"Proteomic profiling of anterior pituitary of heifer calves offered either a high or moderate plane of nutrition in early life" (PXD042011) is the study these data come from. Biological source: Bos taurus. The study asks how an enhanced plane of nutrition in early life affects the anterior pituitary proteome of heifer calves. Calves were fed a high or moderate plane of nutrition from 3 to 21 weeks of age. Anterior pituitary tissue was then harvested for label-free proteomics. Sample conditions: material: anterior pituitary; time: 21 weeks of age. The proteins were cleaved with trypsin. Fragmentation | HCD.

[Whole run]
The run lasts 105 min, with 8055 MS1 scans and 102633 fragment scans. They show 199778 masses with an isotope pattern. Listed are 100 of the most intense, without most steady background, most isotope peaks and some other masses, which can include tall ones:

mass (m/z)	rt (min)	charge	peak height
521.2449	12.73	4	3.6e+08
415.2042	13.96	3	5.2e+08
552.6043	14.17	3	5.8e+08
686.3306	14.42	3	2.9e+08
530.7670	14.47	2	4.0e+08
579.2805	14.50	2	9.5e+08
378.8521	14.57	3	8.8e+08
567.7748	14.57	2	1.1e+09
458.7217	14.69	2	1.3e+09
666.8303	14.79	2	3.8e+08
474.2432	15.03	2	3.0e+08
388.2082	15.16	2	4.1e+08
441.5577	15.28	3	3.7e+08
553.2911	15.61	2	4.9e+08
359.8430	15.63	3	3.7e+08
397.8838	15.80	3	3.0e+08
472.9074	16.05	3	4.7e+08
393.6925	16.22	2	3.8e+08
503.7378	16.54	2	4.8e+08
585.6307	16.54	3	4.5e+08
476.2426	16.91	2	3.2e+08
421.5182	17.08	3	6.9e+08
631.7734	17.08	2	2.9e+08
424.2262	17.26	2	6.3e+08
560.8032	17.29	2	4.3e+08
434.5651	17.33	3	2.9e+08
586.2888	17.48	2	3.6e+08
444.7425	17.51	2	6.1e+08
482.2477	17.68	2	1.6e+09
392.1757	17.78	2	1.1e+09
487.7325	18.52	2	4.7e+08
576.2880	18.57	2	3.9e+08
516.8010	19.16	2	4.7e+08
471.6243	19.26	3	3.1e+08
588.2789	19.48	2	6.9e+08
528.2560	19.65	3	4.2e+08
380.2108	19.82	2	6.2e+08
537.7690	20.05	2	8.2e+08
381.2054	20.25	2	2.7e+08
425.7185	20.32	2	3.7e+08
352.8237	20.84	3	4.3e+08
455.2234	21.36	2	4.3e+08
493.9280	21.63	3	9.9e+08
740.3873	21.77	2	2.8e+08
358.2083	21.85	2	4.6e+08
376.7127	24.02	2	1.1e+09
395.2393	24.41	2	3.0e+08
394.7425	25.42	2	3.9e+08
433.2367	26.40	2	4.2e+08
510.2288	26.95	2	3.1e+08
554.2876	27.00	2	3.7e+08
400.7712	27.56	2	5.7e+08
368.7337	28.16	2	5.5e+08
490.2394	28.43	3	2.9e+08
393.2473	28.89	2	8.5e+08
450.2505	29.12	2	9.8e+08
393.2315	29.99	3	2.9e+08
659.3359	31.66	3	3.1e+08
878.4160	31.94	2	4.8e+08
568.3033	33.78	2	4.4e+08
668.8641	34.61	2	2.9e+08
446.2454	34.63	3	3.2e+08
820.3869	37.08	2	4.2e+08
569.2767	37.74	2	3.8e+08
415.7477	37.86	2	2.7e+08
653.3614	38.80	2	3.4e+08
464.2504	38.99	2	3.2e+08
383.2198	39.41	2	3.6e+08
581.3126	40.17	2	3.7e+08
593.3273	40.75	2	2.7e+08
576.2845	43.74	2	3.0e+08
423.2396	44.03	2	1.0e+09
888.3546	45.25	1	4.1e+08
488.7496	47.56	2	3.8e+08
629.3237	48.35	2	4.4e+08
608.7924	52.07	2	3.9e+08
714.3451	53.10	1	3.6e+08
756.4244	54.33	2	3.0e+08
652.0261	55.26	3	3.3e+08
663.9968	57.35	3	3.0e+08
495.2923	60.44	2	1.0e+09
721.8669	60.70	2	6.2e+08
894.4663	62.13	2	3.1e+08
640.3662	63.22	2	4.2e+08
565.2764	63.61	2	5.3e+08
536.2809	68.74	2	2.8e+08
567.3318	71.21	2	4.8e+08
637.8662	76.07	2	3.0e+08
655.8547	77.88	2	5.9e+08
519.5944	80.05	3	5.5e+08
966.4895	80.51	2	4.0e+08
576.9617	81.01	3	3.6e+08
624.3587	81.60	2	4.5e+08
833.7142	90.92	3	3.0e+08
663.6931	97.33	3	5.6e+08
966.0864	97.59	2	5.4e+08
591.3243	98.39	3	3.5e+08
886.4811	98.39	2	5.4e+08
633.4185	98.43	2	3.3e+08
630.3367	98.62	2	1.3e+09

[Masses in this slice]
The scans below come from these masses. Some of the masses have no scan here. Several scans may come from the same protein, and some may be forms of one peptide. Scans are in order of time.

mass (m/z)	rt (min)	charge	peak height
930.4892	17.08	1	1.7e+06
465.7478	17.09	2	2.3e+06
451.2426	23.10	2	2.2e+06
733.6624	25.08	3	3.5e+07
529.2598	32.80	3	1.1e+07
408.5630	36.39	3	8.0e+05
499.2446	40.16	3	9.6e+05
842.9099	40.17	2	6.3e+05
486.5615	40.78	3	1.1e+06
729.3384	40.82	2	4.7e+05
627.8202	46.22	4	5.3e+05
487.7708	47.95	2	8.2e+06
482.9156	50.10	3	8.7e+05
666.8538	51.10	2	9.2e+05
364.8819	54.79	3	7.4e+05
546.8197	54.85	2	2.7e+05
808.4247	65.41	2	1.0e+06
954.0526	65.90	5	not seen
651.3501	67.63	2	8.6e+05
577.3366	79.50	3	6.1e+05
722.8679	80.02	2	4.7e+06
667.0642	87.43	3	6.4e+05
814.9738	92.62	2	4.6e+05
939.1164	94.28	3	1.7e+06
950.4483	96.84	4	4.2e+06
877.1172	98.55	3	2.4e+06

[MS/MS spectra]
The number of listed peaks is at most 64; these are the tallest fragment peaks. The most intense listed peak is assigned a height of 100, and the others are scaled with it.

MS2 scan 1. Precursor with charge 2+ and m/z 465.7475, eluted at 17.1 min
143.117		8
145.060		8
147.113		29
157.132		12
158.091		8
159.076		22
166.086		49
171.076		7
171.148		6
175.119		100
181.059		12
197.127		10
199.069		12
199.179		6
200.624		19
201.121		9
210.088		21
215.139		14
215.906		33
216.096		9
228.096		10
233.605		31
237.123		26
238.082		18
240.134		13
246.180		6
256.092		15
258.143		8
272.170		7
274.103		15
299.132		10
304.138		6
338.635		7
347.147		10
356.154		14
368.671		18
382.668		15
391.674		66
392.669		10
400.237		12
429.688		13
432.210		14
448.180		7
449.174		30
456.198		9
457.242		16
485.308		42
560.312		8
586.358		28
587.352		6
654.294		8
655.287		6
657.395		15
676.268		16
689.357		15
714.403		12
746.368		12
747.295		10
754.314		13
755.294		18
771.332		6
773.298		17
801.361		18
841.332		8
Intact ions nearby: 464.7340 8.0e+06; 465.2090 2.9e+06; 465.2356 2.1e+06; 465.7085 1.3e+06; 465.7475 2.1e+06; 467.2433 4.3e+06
Labelled peaks: y1 at 147.113 | y2 at 246.180 | y5 at 485.308 | y6 at 586.358 | y7 at 657.395 | y8 at 714.403 | b3 at 274.103 | b2-H2O at 199.069 | b3-H2O at 256.092 | precursor-NH3++ at 457.242
Best candidate: [Acetyl]-SSGATPAAVK (high, 99%)

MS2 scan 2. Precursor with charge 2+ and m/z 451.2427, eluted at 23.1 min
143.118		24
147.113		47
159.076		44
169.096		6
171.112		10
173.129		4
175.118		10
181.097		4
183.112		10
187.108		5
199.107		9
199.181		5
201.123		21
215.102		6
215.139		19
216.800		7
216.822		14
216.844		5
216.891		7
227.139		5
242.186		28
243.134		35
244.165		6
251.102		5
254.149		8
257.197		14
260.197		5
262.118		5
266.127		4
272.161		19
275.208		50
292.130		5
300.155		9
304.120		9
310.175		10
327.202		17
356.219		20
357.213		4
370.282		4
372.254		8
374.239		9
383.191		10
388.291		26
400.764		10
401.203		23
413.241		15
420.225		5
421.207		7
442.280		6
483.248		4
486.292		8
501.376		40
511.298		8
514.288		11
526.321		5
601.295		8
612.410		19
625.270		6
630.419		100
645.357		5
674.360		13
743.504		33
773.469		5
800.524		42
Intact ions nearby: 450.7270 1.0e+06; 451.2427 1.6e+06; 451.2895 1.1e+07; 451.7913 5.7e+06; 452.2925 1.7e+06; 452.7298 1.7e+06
Labelled peaks: y1 at 147.113 | y2 at 244.165 | b2 at 159.076 | b3 at 272.161 | b4 at 401.203 | y2-NH3 at 227.139 | b3-H2O at 254.149 | b4-H2O at 383.191
Best candidate: SALEWAPK (fairly high, 90%)

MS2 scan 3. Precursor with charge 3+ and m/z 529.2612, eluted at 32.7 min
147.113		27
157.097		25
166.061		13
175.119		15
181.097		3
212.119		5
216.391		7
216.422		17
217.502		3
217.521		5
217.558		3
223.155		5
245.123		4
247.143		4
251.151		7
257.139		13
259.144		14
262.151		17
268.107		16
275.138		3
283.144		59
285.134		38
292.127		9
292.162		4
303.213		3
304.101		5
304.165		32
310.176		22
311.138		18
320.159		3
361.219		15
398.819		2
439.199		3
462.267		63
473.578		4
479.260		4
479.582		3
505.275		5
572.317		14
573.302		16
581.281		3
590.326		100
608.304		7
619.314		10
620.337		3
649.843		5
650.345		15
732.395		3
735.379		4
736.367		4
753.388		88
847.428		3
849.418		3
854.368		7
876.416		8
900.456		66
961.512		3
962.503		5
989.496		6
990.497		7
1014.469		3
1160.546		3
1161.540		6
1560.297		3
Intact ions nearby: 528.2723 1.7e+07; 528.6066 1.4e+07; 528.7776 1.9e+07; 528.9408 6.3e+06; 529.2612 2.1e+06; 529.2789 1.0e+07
Labelled peaks: y1 at 147.113 | y2 at 303.213 | y4 at 505.275 | y5 at 619.314 | y6 at 732.395 | y7 at 847.428 | b2 at 251.151 | b4 at 479.260 | b5 at 608.304 | b7 at 854.368 | a2 at 223.155
Best candidate: HLIDEMDLNSDRK (fairly high, 90%)

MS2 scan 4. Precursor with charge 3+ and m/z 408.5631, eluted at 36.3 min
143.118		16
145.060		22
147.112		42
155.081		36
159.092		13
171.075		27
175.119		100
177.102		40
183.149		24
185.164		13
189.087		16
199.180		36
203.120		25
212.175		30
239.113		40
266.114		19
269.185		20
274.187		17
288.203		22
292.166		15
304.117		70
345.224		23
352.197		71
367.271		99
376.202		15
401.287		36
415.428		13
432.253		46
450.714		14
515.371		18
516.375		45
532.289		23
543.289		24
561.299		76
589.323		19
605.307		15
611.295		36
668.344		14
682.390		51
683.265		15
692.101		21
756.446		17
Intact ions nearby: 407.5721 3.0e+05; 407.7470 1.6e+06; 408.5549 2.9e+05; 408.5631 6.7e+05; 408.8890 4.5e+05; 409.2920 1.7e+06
Labelled peaks: y1 at 175.119 | y2 at 274.187 | y3 at 345.224 | y4 at 432.253 | y5 at 561.299 | b2 at 239.113 | b3 at 352.197 | y5-H2O at 543.289 | b5-H2O at 532.289
Best candidate: THLPTIESAVR (high, 99%)

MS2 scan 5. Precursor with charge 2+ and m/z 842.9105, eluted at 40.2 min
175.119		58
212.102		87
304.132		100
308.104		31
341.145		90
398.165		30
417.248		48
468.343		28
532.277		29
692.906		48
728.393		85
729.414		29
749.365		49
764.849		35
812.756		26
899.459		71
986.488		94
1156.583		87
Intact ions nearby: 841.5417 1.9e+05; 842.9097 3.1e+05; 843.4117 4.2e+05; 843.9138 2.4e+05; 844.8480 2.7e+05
Labelled peaks: y1 at 175.119 | y3 at 417.248 | y4 at 532.277 | y6 at 728.393 | y8 at 899.459 | y9 at 986.488 | y11 at 1156.583 | int. PN at 212.102 | int. PNE at 341.145 | int. PNEG at 398.165
Best candidate: TSPNEGLSGNPVDIER (fairly high, 90%)

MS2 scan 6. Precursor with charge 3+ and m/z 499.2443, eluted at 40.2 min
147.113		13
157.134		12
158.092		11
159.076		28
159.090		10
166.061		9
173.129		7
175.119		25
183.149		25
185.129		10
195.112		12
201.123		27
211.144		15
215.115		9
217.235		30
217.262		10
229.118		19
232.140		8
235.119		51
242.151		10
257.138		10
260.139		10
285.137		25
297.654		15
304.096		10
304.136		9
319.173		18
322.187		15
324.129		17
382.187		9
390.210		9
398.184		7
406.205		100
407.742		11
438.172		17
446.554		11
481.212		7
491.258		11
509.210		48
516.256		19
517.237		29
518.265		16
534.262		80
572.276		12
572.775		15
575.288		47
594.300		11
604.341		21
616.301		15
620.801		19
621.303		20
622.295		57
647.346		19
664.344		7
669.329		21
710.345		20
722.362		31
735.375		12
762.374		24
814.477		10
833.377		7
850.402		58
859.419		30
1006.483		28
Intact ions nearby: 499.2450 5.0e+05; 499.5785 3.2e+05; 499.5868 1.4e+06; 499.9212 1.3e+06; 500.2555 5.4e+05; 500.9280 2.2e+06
Labelled peaks: y1 at 175.119 | y3 at 390.210 | y4 at 518.265 | y5 at 575.288 | y6 at 722.362 | y7 at 859.419 | y8 at 1006.483 | y9++ at 572.276 | y10++ at 620.801 | y11++ at 669.329 | y11+++ at 446.554 | b2 at 159.076 | y1-NH3 at 158.092 | int. PHF at 382.187 | int. PPHFH at 616.301 | y9++ 13C at 572.775 | y10++ 13C at 621.303
Best candidate: SAPPHFHFGQTNR (high, 99%)

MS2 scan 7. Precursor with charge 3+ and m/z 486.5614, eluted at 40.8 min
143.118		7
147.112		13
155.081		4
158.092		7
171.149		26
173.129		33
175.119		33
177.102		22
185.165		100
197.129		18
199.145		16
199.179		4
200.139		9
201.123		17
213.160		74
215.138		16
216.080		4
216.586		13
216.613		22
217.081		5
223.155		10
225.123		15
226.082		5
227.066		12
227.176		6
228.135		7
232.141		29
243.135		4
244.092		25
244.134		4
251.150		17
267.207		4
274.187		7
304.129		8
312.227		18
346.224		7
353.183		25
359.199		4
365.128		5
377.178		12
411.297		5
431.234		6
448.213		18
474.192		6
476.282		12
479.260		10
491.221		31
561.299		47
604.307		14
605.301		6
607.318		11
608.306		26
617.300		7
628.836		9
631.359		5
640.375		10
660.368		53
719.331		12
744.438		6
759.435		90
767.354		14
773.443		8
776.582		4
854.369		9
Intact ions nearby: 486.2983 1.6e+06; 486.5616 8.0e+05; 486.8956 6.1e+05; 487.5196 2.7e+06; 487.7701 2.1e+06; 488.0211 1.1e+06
Compared with scan 3, this peptide measures about 128.10 Da lighter. The peaks in common include that scan's b2, b4, b5 and b7. Shifted by that mass: scan 3's y2 to 175.119 (y1 here), y4 to 377.178 (y3 here), y5 to 491.221 (y4 here), y6 to 604.307 (y5 here), y7 to 719.331 (y6 here).
Labelled peaks: y1 at 175.119 | y3 at 377.178 | y4 at 491.221 | y5 at 604.307 | y6 at 719.331 | b2 at 251.150 | b4 at 479.260 | b5 at 608.306 | b7 at 854.369 | y1-NH3 at 158.092 | y4-NH3 at 474.192 | b3-H2O at 346.224 | a2 at 223.155
Best candidate: HLIDEMDLNSDR (high, 99%)
Probably mixed in: VIVVITDGR (2+, m/z 486.30): b2 at 213.160 | y2 at 232.141 | b3 at 312.227 | b4 at 411.297 | y4 at 448.213 | y5 at 561.299 | y6 at 660.368 | y7 at 759.435

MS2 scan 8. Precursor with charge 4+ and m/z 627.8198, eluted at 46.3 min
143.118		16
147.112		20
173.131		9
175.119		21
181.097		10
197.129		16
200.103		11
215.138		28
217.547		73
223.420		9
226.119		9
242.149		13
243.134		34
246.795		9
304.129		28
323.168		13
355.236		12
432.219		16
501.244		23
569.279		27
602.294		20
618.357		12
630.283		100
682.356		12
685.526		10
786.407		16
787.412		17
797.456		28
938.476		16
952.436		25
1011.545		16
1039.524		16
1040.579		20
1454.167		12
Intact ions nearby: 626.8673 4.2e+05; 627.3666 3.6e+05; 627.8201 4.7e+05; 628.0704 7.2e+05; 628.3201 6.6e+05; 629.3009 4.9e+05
Labelled peaks: y1 at 175.119 | y3 at 432.219 | y4 at 569.279 | y5 at 682.356 | y8 at 938.476 | y9 at 1039.524 | b5 at 501.244 | b6 at 630.283 | b9 at 952.436 | int. PPQ at 323.168 | int. QLL at 355.236
Best candidate: RDASAEPPQYQLLTGAQIHQER (fairly high, 90%)

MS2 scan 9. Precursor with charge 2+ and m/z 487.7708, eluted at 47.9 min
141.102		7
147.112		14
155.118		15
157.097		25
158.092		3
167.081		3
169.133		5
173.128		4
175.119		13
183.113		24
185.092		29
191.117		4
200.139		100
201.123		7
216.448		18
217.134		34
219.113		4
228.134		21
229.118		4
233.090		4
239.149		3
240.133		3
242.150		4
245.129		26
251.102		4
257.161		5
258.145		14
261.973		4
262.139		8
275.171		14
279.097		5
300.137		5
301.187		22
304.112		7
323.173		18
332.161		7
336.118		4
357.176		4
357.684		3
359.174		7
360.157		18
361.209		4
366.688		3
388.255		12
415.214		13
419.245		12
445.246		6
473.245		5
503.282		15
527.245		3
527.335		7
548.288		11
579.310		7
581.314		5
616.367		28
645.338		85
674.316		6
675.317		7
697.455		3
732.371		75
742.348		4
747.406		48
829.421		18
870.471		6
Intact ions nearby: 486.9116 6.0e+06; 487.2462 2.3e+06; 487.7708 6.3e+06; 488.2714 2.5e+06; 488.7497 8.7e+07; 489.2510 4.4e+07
Labelled peaks: y1 at 147.112 | y2 at 275.171 | y3 at 388.255 | y4 at 503.282 | y5 at 616.367 | y6 at 747.406 | b2 at 228.134 | b3 at 359.174 | y2-H2O at 257.161 | y2-NH3 at 258.145 | a2 at 200.139 | int. DIQ at 357.176 | int. MID at 360.157 | int. LMID at 473.245
Best candidate: NLMIDIQK (high, 99%)
Probably mixed in: FPSPEMIR (2+, m/z 488.75): y1 at 175.119 | b2 at 245.129 | b3 at 332.161 | y3 at 419.245 | y4 at 548.288 | y5 at 645.338 | y6 at 732.371 | y7 at 829.421

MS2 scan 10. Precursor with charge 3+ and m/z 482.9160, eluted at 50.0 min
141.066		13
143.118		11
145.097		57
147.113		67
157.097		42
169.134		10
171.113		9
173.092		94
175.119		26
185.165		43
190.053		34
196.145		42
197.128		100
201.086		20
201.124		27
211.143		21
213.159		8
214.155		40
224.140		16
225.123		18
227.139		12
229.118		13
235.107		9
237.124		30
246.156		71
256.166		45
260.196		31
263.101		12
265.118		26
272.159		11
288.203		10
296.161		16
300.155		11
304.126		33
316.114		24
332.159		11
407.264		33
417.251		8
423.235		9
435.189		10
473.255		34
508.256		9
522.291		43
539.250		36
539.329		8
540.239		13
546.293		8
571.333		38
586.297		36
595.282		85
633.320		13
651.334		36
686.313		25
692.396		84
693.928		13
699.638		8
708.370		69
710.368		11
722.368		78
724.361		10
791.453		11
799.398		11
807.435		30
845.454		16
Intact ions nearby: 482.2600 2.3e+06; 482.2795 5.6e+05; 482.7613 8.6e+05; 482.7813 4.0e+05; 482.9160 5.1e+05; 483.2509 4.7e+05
Labelled peaks: none made
Best candidate: not identified

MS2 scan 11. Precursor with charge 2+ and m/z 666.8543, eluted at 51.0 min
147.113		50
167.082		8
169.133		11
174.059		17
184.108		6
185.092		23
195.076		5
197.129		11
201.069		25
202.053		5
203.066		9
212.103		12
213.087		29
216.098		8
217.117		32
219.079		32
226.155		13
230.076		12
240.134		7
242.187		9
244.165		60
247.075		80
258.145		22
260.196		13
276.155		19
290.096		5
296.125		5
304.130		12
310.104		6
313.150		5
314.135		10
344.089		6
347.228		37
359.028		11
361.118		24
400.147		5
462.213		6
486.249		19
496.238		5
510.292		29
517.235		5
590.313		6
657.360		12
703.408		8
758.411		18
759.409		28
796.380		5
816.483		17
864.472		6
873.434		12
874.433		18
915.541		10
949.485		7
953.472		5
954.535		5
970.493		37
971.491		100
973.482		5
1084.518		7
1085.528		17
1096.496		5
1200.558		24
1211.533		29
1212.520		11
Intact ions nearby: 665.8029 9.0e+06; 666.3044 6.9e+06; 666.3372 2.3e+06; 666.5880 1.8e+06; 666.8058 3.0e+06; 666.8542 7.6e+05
Labelled peaks: y1 at 147.113 | y2 at 260.196 | y3 at 347.228 | y7 at 816.483 | y8 at 915.541 | b2 at 203.066 | b3 at 290.096 | y2-H2O at 242.187 | b4-H2O at 400.147
Best candidate: SDSQVIQDISLK (fairly high, 90%)

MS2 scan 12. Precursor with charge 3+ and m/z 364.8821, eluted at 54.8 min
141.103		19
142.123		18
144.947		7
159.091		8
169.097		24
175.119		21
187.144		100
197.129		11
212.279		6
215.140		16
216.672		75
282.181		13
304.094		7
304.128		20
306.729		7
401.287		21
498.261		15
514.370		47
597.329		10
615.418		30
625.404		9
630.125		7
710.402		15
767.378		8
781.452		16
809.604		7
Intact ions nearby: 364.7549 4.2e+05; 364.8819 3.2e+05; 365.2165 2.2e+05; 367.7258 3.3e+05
Labelled peaks: y1 at 175.119 | y3 at 498.261 | y4 at 597.329 | y5 at 710.402 | b2 at 215.140 | b7 at 781.452 | b2-H2O at 197.129 | a2 at 187.144 | int. LPA at 282.181 | Imm-W at 159.091
Best candidate: TLPALVWHR (high, 99%)

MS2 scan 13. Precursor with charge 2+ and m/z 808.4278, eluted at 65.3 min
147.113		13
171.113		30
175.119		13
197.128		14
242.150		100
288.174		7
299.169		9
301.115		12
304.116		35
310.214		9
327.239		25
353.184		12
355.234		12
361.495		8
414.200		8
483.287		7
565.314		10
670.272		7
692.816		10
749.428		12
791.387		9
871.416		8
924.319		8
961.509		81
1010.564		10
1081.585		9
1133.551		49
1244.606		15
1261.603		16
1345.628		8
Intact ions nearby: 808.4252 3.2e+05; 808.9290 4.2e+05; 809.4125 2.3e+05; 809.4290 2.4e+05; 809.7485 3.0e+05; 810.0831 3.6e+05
Labelled peaks: y1 at 175.119 | y4 at 565.314 | y6 at 749.428 | y8 at 961.509 | y10 at 1133.551 | y11 at 1261.603 | b2 at 171.113 | b3 at 242.150 | b4 at 355.234 | b5 at 483.287 | y11-NH3 at 1244.606 | a4 at 327.239 | int. LQG at 299.169 | int. QGD at 301.115 | int. LQGD at 414.200
Best candidate: LGALQGDPDALNLYR (high, 99%)

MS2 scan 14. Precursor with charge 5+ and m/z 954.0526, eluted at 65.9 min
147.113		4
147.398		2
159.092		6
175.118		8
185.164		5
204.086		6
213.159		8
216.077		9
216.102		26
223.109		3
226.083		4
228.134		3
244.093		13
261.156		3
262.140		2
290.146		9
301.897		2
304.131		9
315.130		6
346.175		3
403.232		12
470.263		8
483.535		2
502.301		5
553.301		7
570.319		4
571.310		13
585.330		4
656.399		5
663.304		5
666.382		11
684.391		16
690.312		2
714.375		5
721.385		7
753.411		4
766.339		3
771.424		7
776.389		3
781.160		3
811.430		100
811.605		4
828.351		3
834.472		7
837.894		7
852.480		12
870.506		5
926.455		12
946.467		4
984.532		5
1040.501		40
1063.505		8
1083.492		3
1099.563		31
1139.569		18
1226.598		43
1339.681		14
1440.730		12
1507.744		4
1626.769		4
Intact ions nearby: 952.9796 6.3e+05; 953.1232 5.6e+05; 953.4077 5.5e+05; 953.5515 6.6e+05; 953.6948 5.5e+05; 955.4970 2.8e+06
Labelled peaks: none made
Best candidate: no reliable match

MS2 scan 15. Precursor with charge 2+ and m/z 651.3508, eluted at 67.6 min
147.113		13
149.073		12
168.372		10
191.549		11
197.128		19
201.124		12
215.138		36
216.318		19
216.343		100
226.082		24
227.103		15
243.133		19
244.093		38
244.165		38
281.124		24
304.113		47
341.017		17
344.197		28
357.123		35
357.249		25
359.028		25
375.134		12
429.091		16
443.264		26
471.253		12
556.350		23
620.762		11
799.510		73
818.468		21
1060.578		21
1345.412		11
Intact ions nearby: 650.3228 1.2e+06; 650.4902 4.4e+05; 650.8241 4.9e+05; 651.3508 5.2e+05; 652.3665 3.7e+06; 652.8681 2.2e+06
Labelled peaks: y1 at 147.113 | y2 at 244.165 | y3 at 357.249 | y7 at 799.510 | b2 at 244.093 | b3 at 375.134 | b2-H2O at 226.082 | b3-H2O at 357.123 | int. PFV at 344.197 | int. PFVV at 443.264 | int. PFVVL at 556.350
Best candidate: ENMQPFVVLPK (high, 99%)

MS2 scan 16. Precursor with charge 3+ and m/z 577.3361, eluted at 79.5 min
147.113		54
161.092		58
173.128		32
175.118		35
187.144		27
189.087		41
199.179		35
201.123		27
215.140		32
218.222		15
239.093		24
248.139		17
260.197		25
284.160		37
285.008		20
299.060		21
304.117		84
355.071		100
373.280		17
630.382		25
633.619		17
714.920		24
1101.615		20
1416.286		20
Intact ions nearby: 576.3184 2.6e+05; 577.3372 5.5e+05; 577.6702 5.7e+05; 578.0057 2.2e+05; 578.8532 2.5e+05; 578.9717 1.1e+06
Labelled peaks: y1 at 147.113 | y2 at 260.197 | y3 at 373.280 | y3++ at 187.144 | y5 at 630.382 | y9 at 1101.615 | y12++ at 714.920 | b2 at 189.087 | b3-H2O at 284.160 | a2 at 161.092 | int. SL-CO at 173.128 | int. SL at 201.123 | int. LT at 215.140
Best candidate: TSLLTLEDVKQELIK (high, 99%)

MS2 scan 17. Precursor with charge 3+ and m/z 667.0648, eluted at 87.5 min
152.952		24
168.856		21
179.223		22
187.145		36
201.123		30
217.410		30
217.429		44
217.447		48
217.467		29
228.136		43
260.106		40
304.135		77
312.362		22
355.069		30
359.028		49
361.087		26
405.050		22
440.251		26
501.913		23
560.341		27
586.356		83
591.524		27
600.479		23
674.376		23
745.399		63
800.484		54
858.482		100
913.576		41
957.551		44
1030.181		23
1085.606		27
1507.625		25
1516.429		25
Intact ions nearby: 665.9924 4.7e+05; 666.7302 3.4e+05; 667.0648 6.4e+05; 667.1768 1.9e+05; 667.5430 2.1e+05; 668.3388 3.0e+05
Labelled peaks: y5 at 586.356 | y7 at 800.484 | y8 at 913.576 | b6 at 745.399 | b7 at 858.482 | b8 at 957.551 | b9 at 1085.606 | int. PTLQ at 440.251
Best candidate: RIFQEALVQITLPTLQK with an M+1 precursor (fairly high, 90%)

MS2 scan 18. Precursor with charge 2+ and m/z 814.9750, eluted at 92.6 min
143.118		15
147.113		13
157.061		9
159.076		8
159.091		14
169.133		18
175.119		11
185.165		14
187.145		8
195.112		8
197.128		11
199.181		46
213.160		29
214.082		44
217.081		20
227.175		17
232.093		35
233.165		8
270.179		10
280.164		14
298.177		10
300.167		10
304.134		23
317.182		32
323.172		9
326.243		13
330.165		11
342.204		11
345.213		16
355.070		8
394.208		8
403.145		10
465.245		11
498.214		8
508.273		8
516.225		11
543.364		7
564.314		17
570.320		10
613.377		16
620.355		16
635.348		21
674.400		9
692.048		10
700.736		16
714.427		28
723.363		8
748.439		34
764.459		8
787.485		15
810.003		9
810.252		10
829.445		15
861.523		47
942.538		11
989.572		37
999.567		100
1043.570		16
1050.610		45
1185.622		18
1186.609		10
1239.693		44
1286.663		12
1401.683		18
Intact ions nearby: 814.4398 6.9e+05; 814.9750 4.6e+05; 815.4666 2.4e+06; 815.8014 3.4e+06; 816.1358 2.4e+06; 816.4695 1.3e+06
Labelled peaks: none made
Best candidate: unidentified
Part of the spectrum fits: LLDTGEPDLMLAALR (2+, m/z 814.44): y1 at 175.119 | b2 at 227.175 | b3 at 342.204 | y5 at 543.364 | y6 at 674.400 | y7 at 787.485 | y9 at 999.567 | y11 at 1185.622

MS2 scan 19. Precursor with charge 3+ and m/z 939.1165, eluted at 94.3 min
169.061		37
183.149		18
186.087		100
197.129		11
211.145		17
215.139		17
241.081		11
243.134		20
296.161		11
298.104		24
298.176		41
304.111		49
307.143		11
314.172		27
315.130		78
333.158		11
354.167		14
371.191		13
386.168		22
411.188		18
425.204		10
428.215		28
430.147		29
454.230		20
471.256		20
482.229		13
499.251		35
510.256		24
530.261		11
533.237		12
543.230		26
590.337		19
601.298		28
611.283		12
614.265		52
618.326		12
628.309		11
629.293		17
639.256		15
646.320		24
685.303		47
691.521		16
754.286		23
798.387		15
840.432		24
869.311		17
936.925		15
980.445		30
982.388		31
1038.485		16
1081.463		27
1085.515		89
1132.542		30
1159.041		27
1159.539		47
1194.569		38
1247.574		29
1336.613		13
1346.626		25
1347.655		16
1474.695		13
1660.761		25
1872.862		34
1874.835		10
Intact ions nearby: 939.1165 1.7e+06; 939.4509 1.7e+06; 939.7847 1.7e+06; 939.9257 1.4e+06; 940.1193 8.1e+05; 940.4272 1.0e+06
Labelled peaks: y4 at 590.337 | y6 at 840.432 | y8 at 1132.542 | y9 at 1247.574 | y10 at 1346.626 | y11 at 1474.695 | y12 at 1660.761 | y14 at 1872.862 | y14++ at 936.925 | y15++ at 980.445 | y17++ at 1085.515 | y18++ at 1159.041 | y19++ at 1194.569 | b2 at 186.087 | b3 at 315.130 | b4 at 428.215 | b5 at 499.251 | b6 at 646.320 | b2-NH3 at 169.061 | b3-NH3 at 298.104 | b4-NH3 at 411.188 | b5-NH3 at 482.229 | b6-H2O at 628.309 | b6-NH3 at 629.293 | a5 at 471.256 | a6 at 618.326 | int. PL-CO at 183.149 | int. PL at 211.145 | int. EL-CO at 215.139 | int. EL at 243.134 | int. ELA-H2O at 296.161 | int. PLS at 298.176 | int. ELA at 314.172 | int. QEL at 371.191 | int. PLSPD at 510.256 | y18++ 13C at 1159.539
Best candidate: GQELAFPLSPDWQVDYESYTWRK (high, 99%)

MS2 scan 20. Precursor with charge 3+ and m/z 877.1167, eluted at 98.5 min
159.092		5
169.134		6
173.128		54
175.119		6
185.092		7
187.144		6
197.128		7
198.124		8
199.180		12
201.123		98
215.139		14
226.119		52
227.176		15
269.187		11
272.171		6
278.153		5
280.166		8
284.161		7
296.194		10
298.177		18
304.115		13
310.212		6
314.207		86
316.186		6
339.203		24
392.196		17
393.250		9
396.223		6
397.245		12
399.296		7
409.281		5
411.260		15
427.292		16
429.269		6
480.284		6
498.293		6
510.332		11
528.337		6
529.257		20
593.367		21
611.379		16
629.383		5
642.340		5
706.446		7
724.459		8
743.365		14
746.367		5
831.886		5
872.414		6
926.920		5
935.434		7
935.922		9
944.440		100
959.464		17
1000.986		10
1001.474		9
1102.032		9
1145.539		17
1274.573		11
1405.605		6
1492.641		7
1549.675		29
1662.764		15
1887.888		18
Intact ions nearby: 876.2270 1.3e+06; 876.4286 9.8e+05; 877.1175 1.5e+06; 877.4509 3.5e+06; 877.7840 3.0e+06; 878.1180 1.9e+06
Labelled peaks: y2 at 278.153 | y3 at 392.196 | y4 at 529.257 | y5 at 642.340 | y8 at 959.464 | y9 at 1145.539 | y10 at 1274.573 | y12 at 1492.641 | y13 at 1549.675 | y14 at 1662.764 | y14++ at 831.886 | y16 at 1887.888 | y16++ at 944.440 | y17++ at 1000.986 | y19++ at 1102.032 | b2 at 201.123 | b3 at 314.207 | b4 at 427.292 | b5 at 528.337 | b6 at 629.383 | y16-H2O++ at 935.434 | y16-NH3++ at 935.922 | b3-H2O at 296.194 | b4-H2O at 409.281 | b5-H2O at 510.332 | b6-H2O at 611.379 | b7-H2O at 724.459 | a2 at 173.128 | a4 at 399.296 | int. LT-CO at 187.144 | int. LT-H2O at 197.128 | int. PQ-CO at 198.124 | int. LL-CO at 199.180 | int. LT at 215.139 | int. PQ at 226.119 | int. LL at 227.176 | int. LTT-H2O at 298.177 | int. LTT at 316.186 | int. IPQ at 339.203 | int. PQIG at 396.223 | int. LLTT at 429.269 | Imm-W at 159.092
Best candidate: SLLLTTIPQIGSMEWSETLHNMK (high, 99%)

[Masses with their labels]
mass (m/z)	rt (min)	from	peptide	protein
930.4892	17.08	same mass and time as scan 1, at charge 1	[Acetyl]-SSGATPAAVK	MTAP
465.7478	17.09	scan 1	[Acetyl]-SSGATPAAVK	MTAP
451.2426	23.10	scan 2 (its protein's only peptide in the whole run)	SALEWAPK	TBC1D20 (rests on one peptide)
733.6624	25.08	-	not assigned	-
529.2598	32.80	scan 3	HLIDEMDLNSDRK	RCN2
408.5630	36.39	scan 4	THLPTIESAVR	IKBIP
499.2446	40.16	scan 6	SAPPHFHFGQTNR	EEF1G
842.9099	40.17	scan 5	TSPNEGLSGNPVDIER	ATP2B1
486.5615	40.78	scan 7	HLIDEMDLNSDR	RCN2
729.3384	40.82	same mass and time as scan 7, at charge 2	HLIDEMDLNSDR	RCN2
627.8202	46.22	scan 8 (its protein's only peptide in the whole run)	RDASAEPPQYQLLTGAQIHQER	MTIF3 (rests on one peptide)
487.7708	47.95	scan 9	NLMIDIQK	CADM1
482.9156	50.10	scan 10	not assigned	-
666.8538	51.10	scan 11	SDSQVIQDISLK	DENND10
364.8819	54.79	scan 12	TLPALVWHR	DENND10
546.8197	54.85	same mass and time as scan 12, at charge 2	TLPALVWHR	DENND10
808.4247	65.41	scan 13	LGALQGDPDALNLYR	VPS18
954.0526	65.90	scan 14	not assigned	-
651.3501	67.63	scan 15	ENMQPFVVLPK	NIBAN1
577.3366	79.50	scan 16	TSLLTLEDVKQELIK	DHX29
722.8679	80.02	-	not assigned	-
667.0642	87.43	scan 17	RIFQEALVQITLPTLQK with an M+1 precursor	NIBAN1
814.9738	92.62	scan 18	not assigned	-
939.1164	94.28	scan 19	GQELAFPLSPDWQVDYESYTWRK	EEF1G
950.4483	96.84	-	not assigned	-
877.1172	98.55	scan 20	SLLLTTIPQIGSMEWSETLHNMK	MTAP

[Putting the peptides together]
- Scans 1 and 20: 2 peptides of S-methyl-5'-thioadenosine phosphorylase (MTAP, Q3MHF7). These scans cover residues 2-11 and 249-271 of its 283 residues.
- Scans 3 and 7: 2 peptides of Reticulocalbin-2 (RCN2, Q0VCQ9). These scans cover residues 270-282 of its 317 residues.
- Scans 6 and 19: 2 peptides of Elongation factor 1-gamma (EEF1G, Q3SZV3). These scans cover residues 33-45 and 382-404 of its 440 residues.
- Scans 11 and 12: 2 peptides of DENN domain containing 10 (DENND10, A0ABI0NIS7). These scans cover residues 201-209 and 295-306 of its 359 residues.
- Scans 15 and 17: 2 peptides of Niban apoptosis regulator 1 (NIBAN1, F1N2F1). These scans cover residues 255-265 and 599-615 of its 1038 residues.